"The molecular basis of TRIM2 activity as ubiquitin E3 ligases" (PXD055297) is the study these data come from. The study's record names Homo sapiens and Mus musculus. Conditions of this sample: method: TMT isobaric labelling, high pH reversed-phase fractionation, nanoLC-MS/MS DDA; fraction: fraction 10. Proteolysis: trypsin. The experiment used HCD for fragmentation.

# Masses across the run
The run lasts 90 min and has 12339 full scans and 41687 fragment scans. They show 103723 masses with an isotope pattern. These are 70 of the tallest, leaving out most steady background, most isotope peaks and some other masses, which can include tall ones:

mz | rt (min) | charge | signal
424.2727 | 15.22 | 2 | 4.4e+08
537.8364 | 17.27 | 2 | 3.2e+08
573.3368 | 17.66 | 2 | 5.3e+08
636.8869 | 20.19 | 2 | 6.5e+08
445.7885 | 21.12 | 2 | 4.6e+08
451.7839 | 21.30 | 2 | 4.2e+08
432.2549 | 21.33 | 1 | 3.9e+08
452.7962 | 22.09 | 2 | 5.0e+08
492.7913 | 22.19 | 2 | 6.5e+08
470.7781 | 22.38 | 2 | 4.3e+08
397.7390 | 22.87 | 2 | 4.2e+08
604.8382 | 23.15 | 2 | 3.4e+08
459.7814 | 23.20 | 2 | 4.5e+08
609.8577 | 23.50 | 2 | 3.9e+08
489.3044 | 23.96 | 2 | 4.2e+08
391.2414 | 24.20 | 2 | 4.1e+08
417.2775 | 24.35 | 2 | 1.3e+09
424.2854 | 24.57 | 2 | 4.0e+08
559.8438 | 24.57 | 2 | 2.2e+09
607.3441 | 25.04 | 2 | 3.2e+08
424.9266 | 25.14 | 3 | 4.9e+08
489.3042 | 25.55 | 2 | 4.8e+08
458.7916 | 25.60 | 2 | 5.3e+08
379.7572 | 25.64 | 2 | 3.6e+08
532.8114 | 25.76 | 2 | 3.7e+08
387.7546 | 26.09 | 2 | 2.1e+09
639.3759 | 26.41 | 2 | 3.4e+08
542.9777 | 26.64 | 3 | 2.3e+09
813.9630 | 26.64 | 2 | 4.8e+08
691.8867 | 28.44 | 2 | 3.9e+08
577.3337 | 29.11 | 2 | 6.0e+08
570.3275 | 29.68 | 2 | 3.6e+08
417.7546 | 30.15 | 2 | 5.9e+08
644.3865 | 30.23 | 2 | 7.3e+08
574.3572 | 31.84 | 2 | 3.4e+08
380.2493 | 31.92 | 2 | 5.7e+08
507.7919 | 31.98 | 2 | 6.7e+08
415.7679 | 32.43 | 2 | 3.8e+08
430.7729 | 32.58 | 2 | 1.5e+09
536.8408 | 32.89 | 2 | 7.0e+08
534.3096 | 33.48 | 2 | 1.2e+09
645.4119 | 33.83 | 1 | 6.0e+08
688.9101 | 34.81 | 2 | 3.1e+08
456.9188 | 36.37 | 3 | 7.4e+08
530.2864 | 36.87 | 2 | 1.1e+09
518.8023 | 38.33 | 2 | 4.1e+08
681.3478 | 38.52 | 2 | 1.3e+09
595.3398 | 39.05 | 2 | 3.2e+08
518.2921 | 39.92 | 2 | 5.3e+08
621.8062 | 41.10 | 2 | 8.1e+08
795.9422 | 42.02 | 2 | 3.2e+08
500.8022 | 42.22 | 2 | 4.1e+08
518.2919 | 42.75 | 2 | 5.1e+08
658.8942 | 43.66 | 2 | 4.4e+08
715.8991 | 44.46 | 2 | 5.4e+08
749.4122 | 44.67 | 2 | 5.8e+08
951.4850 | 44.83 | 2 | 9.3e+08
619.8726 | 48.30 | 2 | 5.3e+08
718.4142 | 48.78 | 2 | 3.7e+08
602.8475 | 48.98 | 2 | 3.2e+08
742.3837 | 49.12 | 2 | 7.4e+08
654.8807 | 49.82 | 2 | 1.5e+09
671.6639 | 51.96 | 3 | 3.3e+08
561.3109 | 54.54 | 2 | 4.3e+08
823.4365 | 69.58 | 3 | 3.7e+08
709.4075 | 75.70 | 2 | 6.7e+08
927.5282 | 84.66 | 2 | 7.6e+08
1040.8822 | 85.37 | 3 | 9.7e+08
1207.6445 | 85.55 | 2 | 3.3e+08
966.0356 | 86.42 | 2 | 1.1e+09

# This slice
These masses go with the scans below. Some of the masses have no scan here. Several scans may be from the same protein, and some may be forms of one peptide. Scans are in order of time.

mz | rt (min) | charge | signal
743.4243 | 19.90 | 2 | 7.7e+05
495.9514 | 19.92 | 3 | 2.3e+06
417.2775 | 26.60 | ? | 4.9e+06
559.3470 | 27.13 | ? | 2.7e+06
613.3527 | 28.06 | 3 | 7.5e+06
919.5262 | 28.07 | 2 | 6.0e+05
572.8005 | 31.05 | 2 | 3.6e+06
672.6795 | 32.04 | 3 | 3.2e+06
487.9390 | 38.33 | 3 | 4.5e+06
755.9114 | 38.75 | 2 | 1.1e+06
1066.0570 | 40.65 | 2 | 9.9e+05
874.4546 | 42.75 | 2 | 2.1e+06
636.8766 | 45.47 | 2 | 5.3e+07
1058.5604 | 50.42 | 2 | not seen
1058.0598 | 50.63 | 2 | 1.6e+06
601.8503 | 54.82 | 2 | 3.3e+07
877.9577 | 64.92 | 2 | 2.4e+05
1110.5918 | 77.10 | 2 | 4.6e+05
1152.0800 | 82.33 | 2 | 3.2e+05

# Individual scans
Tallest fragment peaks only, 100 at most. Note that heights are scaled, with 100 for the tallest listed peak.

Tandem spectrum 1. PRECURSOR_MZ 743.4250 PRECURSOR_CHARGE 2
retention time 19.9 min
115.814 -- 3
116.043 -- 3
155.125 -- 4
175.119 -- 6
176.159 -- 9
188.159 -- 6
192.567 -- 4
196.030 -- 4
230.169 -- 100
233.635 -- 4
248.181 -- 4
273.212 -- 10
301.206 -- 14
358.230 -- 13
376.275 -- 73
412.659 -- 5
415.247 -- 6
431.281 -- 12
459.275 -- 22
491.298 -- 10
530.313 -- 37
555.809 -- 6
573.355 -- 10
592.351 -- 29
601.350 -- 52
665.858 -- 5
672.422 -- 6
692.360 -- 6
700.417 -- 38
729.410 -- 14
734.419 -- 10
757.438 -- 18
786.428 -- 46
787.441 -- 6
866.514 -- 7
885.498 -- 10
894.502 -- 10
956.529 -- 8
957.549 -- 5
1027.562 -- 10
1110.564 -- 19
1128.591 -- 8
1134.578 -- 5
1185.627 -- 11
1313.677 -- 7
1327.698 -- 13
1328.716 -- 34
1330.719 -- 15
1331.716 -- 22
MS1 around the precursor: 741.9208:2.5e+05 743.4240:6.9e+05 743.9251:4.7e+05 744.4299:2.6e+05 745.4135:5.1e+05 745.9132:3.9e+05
Fragment matches:
intact tag 230.169
a1 273.212
b1 301.206
b2 358.230
y1 376.275
a3 431.281
b3 459.275
y2 491.298
b4 530.313
y9-H2O(2+) 555.809
a5 573.355
y3 592.351
b5 601.350
a6 672.422
b6 700.417
y4 729.410
prec-H2O(2+) 734.419
b7 757.438
y5 786.428
y6 885.498
b8 894.502
y7 956.529
y8 1027.562
b10 1110.564
y10 1185.627
Match: [TMT6plex]-AGTAAVGHTDK[TMT6plex] (very strong)
From: Pyridoxal-dependent decarboxylase domain-containing protein 1 (Pdxdc1, Q99K01) (or a close relative)

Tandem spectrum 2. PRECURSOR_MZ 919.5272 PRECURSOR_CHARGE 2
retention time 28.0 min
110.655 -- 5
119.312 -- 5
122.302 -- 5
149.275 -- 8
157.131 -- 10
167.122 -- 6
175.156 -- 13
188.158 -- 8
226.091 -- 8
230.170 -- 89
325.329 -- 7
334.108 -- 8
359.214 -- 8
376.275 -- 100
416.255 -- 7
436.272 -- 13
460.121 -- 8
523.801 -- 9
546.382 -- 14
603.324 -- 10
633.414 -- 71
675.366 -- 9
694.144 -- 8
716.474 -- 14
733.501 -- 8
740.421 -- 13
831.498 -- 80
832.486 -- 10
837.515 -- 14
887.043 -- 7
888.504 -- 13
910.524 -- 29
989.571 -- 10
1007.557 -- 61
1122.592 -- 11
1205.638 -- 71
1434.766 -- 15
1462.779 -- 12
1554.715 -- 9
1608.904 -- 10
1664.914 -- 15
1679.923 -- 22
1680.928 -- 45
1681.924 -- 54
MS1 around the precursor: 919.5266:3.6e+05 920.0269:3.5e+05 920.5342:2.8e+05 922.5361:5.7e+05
Fragment matches:
intact tag 230.170
b1 359.214
y1 376.275
y3 546.382
b7(2+) 603.324
y4 633.414
b2 716.474
y10(2+) 740.421
b3 831.498
prec-H2O(2+) 910.524
b5 989.571
y8 1007.557
y9 1122.592
b7 1205.638
b10 1462.779
Match: [TMT6plex]-EK[TMT6plex]DGTTDSGIK[TMT6plex] (very strong)
From: Pre-mRNA-splicing factor RBM22 (Rbm22, Q8BHS3)

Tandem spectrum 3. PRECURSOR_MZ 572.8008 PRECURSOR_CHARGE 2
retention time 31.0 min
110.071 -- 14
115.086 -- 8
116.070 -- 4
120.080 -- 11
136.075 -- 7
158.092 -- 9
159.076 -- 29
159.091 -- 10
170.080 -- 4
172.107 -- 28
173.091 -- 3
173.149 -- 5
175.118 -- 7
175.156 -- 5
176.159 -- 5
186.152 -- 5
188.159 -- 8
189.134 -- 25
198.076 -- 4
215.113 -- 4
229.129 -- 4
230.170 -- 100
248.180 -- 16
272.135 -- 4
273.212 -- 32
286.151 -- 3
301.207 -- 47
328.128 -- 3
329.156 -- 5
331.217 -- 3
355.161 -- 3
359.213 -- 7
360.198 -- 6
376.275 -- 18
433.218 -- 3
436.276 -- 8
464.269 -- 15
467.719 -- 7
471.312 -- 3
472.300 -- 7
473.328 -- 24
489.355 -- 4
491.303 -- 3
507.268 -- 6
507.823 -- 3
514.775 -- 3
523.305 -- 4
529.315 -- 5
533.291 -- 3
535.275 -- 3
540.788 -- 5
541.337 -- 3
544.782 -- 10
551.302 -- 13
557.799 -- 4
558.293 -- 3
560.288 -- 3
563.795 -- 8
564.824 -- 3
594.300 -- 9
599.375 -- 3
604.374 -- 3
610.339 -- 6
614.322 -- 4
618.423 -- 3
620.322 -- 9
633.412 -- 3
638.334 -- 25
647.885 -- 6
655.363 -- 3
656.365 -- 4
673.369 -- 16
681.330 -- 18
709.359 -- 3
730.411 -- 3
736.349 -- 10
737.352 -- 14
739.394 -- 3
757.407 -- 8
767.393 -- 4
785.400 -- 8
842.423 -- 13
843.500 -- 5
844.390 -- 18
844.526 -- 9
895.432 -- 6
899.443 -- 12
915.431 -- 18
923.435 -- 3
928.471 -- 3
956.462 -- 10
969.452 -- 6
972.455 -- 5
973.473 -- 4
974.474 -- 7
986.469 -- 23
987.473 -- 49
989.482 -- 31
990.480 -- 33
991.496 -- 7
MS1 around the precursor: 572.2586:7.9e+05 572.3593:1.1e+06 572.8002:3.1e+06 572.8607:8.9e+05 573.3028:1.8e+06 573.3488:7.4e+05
Fragment matches:
imm(F) 120.080
imm(Y) 136.075
y1-NH3 172.107
y1 189.134
y2-NH3 229.129
intact tag 230.170
a1 273.212
y3-NH3 286.151
b1 301.207
y4 360.198
a2 436.276
b2 464.269
y5 507.268
a3 523.305
b3-H2O 533.291
b3 551.302
prec-H2O(2+) 563.795
y6 594.300
a4 610.339
b4-H2O 620.322
b4 638.334
y7 681.330
a5 757.407
b5-H2O 767.393
b5 785.400
b6 842.423
y8 844.390
b7 899.443
a8 928.471
b8 956.462
Match: [TMT6plex]-AYSSFGGGR[Methyl] (strong)
From: Eukaryotic translation initiation factor 4H (Eif4h, Q9WUK2)

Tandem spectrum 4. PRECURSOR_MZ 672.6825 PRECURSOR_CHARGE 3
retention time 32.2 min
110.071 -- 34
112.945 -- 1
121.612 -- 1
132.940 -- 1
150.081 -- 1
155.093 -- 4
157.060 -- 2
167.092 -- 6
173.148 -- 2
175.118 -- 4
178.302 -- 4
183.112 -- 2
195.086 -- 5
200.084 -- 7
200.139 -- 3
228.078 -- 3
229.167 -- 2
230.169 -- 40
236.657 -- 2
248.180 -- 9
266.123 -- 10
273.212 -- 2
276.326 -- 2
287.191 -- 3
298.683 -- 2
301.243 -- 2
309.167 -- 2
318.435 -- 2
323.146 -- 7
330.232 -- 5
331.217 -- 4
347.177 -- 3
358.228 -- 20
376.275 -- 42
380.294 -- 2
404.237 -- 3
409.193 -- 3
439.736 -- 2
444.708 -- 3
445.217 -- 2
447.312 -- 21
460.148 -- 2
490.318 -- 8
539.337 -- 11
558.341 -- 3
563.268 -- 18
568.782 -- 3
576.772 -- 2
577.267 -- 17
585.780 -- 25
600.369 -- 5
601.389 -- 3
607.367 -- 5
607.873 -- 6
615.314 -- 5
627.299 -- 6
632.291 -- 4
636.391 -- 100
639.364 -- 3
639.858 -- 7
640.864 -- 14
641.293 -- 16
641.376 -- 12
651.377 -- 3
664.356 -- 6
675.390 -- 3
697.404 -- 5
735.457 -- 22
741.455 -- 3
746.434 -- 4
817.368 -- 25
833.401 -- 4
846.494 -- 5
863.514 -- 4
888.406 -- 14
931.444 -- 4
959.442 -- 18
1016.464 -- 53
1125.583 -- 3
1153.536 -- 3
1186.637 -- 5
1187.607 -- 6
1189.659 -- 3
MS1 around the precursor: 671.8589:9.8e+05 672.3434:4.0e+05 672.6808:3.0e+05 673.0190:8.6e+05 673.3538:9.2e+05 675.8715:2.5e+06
Fragment matches:
imm(H) 110.071
int. GH-CO 167.092
int. GH 195.086
intact tag 230.169
int. HQ 266.123
b1 287.191
int. GHQ 323.146
a2 330.232
b2 358.228
y1 376.275
int. PC[Carbamidomethyl]SD 460.148
y2 539.337
b10(2+) 577.267
b4 615.314
b11-H2O(2+) 632.291
y3 636.391
b11(2+) 641.293
y4 735.457
b6 817.368
y5-NH3 846.494
y5 863.514
b7 888.406
a8 931.444
b8 959.442
b9 1016.464
Match: [TMT6plex]-GAPC[Carbamidomethyl]SDAAGHQVPYK[TMT6plex] (very strong)
From: Di-N-acetylchitobiase (Ctbs, Q8R242)

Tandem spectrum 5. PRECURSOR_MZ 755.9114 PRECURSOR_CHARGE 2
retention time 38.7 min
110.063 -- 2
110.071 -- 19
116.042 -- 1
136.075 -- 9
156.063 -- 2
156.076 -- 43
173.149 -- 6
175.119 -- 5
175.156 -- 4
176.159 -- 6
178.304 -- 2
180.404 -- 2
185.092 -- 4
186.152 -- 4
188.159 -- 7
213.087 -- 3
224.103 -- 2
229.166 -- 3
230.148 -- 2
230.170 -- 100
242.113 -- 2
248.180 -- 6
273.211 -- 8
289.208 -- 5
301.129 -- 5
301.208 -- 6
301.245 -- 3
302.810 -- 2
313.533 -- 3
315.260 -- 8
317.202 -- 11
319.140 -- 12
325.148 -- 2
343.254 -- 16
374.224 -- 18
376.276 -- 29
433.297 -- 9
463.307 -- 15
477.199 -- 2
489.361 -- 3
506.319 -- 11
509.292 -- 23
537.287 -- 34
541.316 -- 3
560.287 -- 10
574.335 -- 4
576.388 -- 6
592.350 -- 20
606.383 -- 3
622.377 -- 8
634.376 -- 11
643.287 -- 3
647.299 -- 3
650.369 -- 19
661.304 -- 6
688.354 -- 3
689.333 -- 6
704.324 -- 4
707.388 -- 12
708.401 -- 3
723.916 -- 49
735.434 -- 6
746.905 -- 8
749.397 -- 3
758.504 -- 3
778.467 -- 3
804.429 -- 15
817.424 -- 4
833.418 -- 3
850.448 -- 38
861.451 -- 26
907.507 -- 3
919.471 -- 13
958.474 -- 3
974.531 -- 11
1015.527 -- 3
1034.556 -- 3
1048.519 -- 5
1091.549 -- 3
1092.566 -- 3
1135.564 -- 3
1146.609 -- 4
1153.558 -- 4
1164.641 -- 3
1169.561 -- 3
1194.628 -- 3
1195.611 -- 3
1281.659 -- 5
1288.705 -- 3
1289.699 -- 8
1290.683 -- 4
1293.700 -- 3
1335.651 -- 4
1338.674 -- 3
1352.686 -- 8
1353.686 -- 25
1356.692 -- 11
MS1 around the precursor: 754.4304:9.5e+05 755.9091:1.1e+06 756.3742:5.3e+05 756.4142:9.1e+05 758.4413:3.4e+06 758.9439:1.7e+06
Fragment matches:
imm(Y) 136.075
intact tag 230.170
a1 289.208
b1 317.202
b2 374.224
y1 376.276
y2 463.307
a3 509.292
b3 537.287
y3-H2O 574.335
y3 592.350
a4 622.377
b4 650.369
b5 707.388
prec-H2O(2+) 746.905
y5 804.429
y6 861.451
b7 919.471
y7 974.531
b8 1048.519
y9 1194.628
Match: [TMT6plex]-SGYLGPDESK[TMT6plex] (very strong)
From: S-formylglutathione hydrolase (Esd, Q9R0P3)

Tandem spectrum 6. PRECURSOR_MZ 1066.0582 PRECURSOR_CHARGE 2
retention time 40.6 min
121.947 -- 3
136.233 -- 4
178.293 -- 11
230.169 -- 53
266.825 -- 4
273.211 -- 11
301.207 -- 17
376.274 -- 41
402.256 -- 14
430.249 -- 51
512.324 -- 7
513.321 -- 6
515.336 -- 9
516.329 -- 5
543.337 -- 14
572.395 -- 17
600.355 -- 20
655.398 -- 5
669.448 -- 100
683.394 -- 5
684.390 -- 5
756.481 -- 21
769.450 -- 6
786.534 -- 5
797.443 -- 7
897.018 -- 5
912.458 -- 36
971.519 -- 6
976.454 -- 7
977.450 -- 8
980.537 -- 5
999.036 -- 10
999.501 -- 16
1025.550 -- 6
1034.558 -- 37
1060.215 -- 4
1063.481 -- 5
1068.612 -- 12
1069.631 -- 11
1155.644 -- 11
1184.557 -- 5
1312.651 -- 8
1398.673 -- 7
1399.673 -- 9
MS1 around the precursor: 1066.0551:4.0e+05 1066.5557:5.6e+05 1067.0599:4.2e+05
Fragment matches:
intact tag 230.169
a1 273.211
b1 301.207
y1 376.274
a2 402.256
b2 430.249
a3 515.336
b3 543.337
y3 572.395
b4 600.355
y4 669.448
b5-CH4SO 683.394
y5 756.481
b7-CH4SO 912.458
b7 976.454
b7 isotope 977.450
b8 1063.481
y8 1068.612
y9 1155.644
b12-CH4SO 1398.673
b12-CH4SO isotope 1399.673
Match: [TMT6plex]-AELGM[Oxidation]NDSPSQSPPVK[TMT6plex] (very strong)
From: Acetyl-coenzyme A synthetase, cytoplasmic (Acss2, Q9QXG4)

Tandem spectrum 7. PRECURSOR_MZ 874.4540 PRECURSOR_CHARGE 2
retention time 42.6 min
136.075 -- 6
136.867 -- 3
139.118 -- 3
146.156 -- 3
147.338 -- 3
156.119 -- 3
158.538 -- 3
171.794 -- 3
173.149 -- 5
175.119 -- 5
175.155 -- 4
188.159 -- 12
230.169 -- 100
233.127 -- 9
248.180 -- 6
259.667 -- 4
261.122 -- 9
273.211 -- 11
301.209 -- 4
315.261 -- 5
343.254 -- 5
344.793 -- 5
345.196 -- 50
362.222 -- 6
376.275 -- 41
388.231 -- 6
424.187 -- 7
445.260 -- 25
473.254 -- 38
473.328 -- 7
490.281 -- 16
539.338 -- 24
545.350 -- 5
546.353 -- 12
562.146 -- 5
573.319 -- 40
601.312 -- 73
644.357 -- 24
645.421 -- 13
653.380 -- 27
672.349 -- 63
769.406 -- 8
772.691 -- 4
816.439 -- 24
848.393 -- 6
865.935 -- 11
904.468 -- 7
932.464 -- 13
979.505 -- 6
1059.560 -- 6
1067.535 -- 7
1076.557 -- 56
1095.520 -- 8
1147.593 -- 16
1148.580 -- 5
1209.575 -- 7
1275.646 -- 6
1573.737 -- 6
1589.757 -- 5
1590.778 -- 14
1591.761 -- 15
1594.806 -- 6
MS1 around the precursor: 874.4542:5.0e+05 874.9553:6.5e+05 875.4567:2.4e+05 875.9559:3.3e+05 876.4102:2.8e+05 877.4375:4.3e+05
Fragment matches:
imm(Y) 136.075
intact tag 230.169
int. PY-CO 233.127
int. PY 261.122
b1 345.196
y1 376.275
int. PYY 424.187
a2 445.260
b2 473.254
y2 539.338
a3 573.319
b3 601.312
a4 644.357
y3 653.380
b4 672.349
b5 769.406
y4 816.439
prec-NH3(2+) 865.935
a6 904.468
b6 932.464
y5 979.505
a7 1067.535
y6 1076.557
b7 1095.520
y7 1147.593
b8 1209.575
y8 1275.646
Match: [TMT6plex]-DQQAPYYNYK[TMT6plex] (very strong)
From: Di-N-acetylchitobiase (Ctbs, Q8R242)

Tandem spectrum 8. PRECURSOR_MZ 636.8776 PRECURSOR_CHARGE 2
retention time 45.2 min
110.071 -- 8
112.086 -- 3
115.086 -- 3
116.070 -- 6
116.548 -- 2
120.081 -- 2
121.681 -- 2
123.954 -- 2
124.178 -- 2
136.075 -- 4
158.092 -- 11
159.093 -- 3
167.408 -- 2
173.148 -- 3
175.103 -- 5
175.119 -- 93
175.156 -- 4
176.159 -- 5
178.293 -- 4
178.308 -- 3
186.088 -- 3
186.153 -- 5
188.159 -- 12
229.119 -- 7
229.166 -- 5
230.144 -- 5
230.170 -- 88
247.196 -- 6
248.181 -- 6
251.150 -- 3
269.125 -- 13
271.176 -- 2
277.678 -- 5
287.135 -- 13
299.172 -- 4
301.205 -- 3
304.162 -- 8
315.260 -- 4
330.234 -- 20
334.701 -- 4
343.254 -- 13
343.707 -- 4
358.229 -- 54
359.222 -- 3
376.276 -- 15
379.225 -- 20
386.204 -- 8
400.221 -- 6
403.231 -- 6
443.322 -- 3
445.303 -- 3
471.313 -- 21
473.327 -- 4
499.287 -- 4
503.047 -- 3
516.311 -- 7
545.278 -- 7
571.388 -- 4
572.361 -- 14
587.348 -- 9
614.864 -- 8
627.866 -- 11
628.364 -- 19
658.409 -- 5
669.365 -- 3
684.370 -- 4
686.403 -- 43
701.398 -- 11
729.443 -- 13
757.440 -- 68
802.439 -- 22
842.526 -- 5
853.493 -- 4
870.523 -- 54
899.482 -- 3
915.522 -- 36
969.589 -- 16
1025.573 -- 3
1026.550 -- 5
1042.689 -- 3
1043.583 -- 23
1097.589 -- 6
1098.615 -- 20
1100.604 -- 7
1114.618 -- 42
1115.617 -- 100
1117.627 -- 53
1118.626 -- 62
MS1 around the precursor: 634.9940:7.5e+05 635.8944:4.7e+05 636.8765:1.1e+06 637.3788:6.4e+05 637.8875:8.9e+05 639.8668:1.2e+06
Fragment matches:
imm(R-NH3) 112.086
y1-NH3 158.092
y1 175.119
int. NA 186.088
int. VE 229.119
intact tag 230.170
y2-NH3 287.135
int. NAL 299.172
y2 304.162
a1 330.234
b1 358.229
y3-NH3 386.204
int. LTNA 400.221
y3 403.231
a2 443.322
b2 471.313
y4-NH3 499.287
y4 516.311
b3 572.361
y5 587.348
prec-H2O(2+) 627.866
prec-NH3(2+) 628.364
a4 658.409
y6-NH3 684.370
b4 686.403
y6 701.398
a5 729.443
b5 757.440
y7 802.439
a6 842.526
b6-NH3 853.493
b6 870.523
y8 915.522
b7 969.589
Match: [TMT6plex]-QLTNALVER (very strong)
From: COP9 signalosome complex subunit 3 (Cops3, O88543)

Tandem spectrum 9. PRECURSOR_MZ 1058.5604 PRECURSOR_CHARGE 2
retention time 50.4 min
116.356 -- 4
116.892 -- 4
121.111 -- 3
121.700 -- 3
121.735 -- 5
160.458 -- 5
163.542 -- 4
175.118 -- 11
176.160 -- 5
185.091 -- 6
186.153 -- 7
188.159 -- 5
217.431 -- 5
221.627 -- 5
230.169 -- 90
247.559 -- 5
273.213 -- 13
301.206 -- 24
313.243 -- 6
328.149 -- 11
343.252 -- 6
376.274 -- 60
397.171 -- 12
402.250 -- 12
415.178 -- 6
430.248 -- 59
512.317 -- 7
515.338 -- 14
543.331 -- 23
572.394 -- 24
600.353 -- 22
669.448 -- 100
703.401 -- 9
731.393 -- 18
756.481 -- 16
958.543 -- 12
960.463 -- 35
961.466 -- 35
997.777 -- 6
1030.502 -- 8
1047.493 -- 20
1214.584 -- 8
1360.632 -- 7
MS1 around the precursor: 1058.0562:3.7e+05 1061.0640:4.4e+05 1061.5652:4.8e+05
Fragment matches:
int. SP 185.091
intact tag 230.169
a1 273.213
b1 301.206
y1 376.274
a2 402.250
b2 430.248
a3 515.338
b3 543.331
y3 572.394
b4 600.353
y4 669.448
a5 703.401
b5 731.393
y5 756.481
b7 960.463
b7 isotope 961.466
b8 1047.493
Match: [TMT6plex]-AELGMNDSPSQSPPVK[TMT6plex] via the M+1 peak (very strong)
From: Acetyl-coenzyme A synthetase, cytoplasmic (Acss2, Q9QXG4)

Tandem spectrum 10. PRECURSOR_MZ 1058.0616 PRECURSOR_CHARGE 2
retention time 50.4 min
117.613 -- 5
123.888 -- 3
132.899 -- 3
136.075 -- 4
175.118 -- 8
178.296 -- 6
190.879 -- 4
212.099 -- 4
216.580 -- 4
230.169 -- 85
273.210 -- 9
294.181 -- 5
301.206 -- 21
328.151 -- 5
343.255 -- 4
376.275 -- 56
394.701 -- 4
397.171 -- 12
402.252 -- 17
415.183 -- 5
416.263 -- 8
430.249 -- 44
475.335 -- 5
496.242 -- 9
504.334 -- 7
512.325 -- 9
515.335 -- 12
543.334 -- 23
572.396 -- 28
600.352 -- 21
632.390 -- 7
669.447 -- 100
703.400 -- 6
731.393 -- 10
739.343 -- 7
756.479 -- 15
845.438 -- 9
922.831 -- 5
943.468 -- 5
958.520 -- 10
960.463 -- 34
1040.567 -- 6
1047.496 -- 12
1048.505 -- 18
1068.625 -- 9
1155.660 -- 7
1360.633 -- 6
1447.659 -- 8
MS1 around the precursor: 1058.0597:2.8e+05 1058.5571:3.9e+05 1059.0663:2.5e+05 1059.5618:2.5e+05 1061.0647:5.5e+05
Relative to scan 6, this peptide measures about 15.99 Da lighter. Recurring here: that scan's b3, b4, y1, y3, y4, y5, y8 and y9. Shifted by that mass: that scan's b7 to 960.463, b8 to 1047.496.
Fragment matches:
intact tag 230.169
a1 273.210
int. PPV 294.181
b1 301.206
y1 376.275
a2 402.252
b2 430.249
a3 515.335
b3 543.334
y3 572.396
b4 600.352
y4 669.447
a5 703.400
b5 731.393
y5 756.479
b6 845.438
b7 960.463
b8 1047.496
y8 1068.625
y9 1155.660
Match: [TMT6plex]-AELGMNDSPSQSPPVK[TMT6plex] (very strong)
From: Acetyl-coenzyme A synthetase, cytoplasmic (Acss2, Q9QXG4)

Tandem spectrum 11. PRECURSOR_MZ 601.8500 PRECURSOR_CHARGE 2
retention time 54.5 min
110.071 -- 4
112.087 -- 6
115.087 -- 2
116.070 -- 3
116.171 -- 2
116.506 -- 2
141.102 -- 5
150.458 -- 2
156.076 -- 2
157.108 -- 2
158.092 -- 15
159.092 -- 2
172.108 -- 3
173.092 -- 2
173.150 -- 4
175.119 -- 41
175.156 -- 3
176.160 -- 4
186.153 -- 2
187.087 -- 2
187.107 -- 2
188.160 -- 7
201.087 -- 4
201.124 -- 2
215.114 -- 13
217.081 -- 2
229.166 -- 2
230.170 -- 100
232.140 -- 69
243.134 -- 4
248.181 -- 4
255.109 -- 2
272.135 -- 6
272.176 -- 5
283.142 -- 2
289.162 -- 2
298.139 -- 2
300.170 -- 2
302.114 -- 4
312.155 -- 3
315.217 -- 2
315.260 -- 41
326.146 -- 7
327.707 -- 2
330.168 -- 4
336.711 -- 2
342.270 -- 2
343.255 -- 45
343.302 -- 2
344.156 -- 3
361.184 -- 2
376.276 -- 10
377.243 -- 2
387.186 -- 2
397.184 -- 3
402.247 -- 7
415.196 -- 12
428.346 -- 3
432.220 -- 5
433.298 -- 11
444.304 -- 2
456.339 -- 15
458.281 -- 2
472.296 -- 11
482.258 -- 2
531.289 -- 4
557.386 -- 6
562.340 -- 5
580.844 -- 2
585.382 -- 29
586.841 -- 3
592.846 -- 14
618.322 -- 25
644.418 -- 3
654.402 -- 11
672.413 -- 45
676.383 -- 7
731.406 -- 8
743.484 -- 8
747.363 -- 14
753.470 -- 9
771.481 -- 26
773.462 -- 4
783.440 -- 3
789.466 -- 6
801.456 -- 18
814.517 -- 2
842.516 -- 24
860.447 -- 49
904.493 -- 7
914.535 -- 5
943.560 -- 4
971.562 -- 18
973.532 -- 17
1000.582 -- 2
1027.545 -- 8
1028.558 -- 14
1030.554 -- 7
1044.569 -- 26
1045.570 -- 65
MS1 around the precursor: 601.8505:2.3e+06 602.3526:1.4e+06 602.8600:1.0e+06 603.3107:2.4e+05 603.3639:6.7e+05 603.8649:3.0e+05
Fragment matches:
imm(R-NH3) 112.087
y1-H2O 157.108
y1-NH3 158.092
int. AE-CO 173.092
y1 175.119
int. SV 187.107
int. AE 201.087
y2-NH3 215.114
int. ES 217.081
intact tag 230.170
y2 232.140
int. LE 243.134
int. LES-H2O 312.155
a1 315.260
int. LES 330.168
b1 343.255
y3-NH3 344.156
y3 361.184
int. ESVA 387.186
y4-NH3 415.196
a2 428.346
y4 432.220
b2 456.339
y5 531.289
a3 557.386
b3 585.382
prec-H2O(2+) 592.846
y6 618.322
a4 644.418
b4-H2O 654.402
b4 672.413
a5 743.484
y7 747.363
b5-H2O 753.470
b5 771.481
b6 842.516
y8 860.447
b7 971.562
Match: [TMT6plex]-ILESVAEGR (very strong)
From: Probable ATP-dependent RNA helicase DDX41 (Ddx41, Q91VN6)

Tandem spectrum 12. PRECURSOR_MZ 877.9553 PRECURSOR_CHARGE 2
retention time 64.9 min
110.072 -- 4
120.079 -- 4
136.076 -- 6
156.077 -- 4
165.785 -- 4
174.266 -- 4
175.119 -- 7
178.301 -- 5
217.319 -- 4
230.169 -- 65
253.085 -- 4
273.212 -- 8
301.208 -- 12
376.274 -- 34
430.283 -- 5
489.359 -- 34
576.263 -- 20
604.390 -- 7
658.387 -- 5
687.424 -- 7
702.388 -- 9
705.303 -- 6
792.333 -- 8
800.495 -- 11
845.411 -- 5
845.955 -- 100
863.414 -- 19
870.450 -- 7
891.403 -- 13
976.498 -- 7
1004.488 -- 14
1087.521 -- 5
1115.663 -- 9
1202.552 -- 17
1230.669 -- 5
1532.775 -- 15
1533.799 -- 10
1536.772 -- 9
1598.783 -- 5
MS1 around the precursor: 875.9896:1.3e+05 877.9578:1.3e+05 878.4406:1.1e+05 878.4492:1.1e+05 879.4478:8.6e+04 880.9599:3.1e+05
Fragment matches:
intact tag 230.169
a1 273.212
b1 301.208
y1 376.274
y2 489.359
b3 576.263
y3 604.390
y4-CH4SO 687.424
b4 705.303
b5 792.333
prec-CH4SO(2+) 845.955
a6 863.414
b6 891.403
a7 976.498
b7 1004.488
b8-CH4SO 1087.521
b9-CH4SO 1202.552
y9-CH4SO 1230.669
Match: [TMT6plex]-AC[Carbamidomethyl]DESVLM[Oxidation]DLK[TMT6plex] (very strong)
From: Probable ATP-dependent RNA helicase DDX41 (Ddx41, Q91VN6)

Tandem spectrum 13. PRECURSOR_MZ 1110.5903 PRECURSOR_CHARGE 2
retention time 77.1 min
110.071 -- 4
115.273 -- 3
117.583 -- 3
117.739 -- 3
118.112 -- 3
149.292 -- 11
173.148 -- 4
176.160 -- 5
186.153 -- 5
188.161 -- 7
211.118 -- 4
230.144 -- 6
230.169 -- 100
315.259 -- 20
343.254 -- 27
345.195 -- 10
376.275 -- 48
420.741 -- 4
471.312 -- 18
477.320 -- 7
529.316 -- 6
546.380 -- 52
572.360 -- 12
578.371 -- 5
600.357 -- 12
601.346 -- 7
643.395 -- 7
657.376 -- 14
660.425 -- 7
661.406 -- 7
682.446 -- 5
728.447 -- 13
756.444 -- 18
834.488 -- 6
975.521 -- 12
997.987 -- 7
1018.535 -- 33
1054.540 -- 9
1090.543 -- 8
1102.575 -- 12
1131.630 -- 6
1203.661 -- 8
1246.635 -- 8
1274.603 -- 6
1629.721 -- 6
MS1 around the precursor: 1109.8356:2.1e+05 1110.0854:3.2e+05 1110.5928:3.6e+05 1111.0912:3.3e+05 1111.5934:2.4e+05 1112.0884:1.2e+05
Fragment matches: no ion series assigned
Match: no confident match

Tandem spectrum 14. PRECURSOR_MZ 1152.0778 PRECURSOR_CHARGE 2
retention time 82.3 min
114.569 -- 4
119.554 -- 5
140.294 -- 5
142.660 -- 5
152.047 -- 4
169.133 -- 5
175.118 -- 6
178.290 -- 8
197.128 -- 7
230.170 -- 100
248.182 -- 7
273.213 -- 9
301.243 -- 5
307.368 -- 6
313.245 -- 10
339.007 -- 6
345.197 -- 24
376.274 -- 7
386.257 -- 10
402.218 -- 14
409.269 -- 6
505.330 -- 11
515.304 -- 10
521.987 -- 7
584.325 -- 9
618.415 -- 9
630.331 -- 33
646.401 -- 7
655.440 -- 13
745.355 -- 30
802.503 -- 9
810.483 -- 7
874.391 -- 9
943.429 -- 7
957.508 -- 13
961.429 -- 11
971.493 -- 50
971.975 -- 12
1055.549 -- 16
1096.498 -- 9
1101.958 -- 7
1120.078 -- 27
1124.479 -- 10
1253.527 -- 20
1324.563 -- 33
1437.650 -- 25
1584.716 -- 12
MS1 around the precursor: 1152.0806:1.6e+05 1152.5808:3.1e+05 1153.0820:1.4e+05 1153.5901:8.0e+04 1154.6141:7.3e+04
Fragment matches:
int. PV-CO 169.133
int. PV 197.128
intact tag 230.170
b1 345.197
b2 402.218
int. FK[TMT6plex] 505.330
b3 515.304
int. IFK[TMT6plex] 618.415
b4 630.331
b5 745.355
y5-CH4SO 802.503
b6 874.391
b7-H2O 943.429
b7 961.429
b13(2+) 971.493
a8 1096.498
prec-CH4SO(2+) 1120.078
b8 1124.479
b9 1253.527
b10 1324.563
b11 1437.650
b12 1584.716
Match: [TMT6plex]-DGIDDESYEAIFK[TMT6plex]PVM[Oxidation] (weak) / [TMT6plex]-DGIDDESYEAIFK[TMT6plex]P[Oxidation]VM (weak)
From: Histone deacetylase 1 (Hdac1, O09106)

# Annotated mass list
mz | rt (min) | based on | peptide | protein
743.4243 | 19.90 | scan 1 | [TMT6plex]-AGTAAVGHTDK[TMT6plex] | Pdxdc1 (or a close relative)
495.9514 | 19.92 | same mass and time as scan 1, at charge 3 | [TMT6plex]-AGTAAVGHTDK[TMT6plex] | Pdxdc1 (or a close relative)
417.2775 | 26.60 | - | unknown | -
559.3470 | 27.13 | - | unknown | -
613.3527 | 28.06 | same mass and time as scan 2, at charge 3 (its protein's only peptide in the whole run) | [TMT6plex]-EK[TMT6plex]DGTTDSGIK[TMT6plex] | Rbm22 (rests on one peptide)
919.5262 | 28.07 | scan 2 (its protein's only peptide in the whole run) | [TMT6plex]-EK[TMT6plex]DGTTDSGIK[TMT6plex] | Rbm22 (rests on one peptide)
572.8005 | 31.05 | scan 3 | [TMT6plex]-AYSSFGGGR[Methyl] | Eif4h
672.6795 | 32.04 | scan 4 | [TMT6plex]-GAPC[Carbamidomethyl]SDAAGHQVPYK[TMT6plex] | Ctbs
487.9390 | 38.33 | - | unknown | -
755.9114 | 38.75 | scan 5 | [TMT6plex]-SGYLGPDESK[TMT6plex] | Esd
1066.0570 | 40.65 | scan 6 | [TMT6plex]-AELGM[Oxidation]NDSPSQSPPVK[TMT6plex] | Acss2
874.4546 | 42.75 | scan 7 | [TMT6plex]-DQQAPYYNYK[TMT6plex] | Ctbs
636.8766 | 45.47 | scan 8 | [TMT6plex]-QLTNALVER | Cops3
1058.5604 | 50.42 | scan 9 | [TMT6plex]-AELGMNDSPSQSPPVK[TMT6plex] via the M+1 peak | Acss2
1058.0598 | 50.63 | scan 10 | [TMT6plex]-AELGMNDSPSQSPPVK[TMT6plex] | Acss2
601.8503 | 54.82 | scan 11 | [TMT6plex]-ILESVAEGR | Ddx41
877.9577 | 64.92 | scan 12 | [TMT6plex]-AC[Carbamidomethyl]DESVLM[Oxidation]DLK[TMT6plex] | Ddx41
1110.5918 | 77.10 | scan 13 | unknown | -
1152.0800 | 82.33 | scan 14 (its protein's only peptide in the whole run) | [TMT6plex]-DGIDDESYEAIFK[TMT6plex]PVM[Oxidation] (site uncertain) | Hdac1 (rests on one peptide)

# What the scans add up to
- Scans 4 and 7: 2 peptides of Di-N-acetylchitobiase (Ctbs, Q8R242). These scans cover residues 262-276 and 294-303 of its 366 residues.
- Scans 11 and 12: 2 peptides of Probable ATP-dependent RNA helicase DDX41 (Ddx41, Q91VN6). These scans cover residues 116-124 and 539-549 of its 622 residues.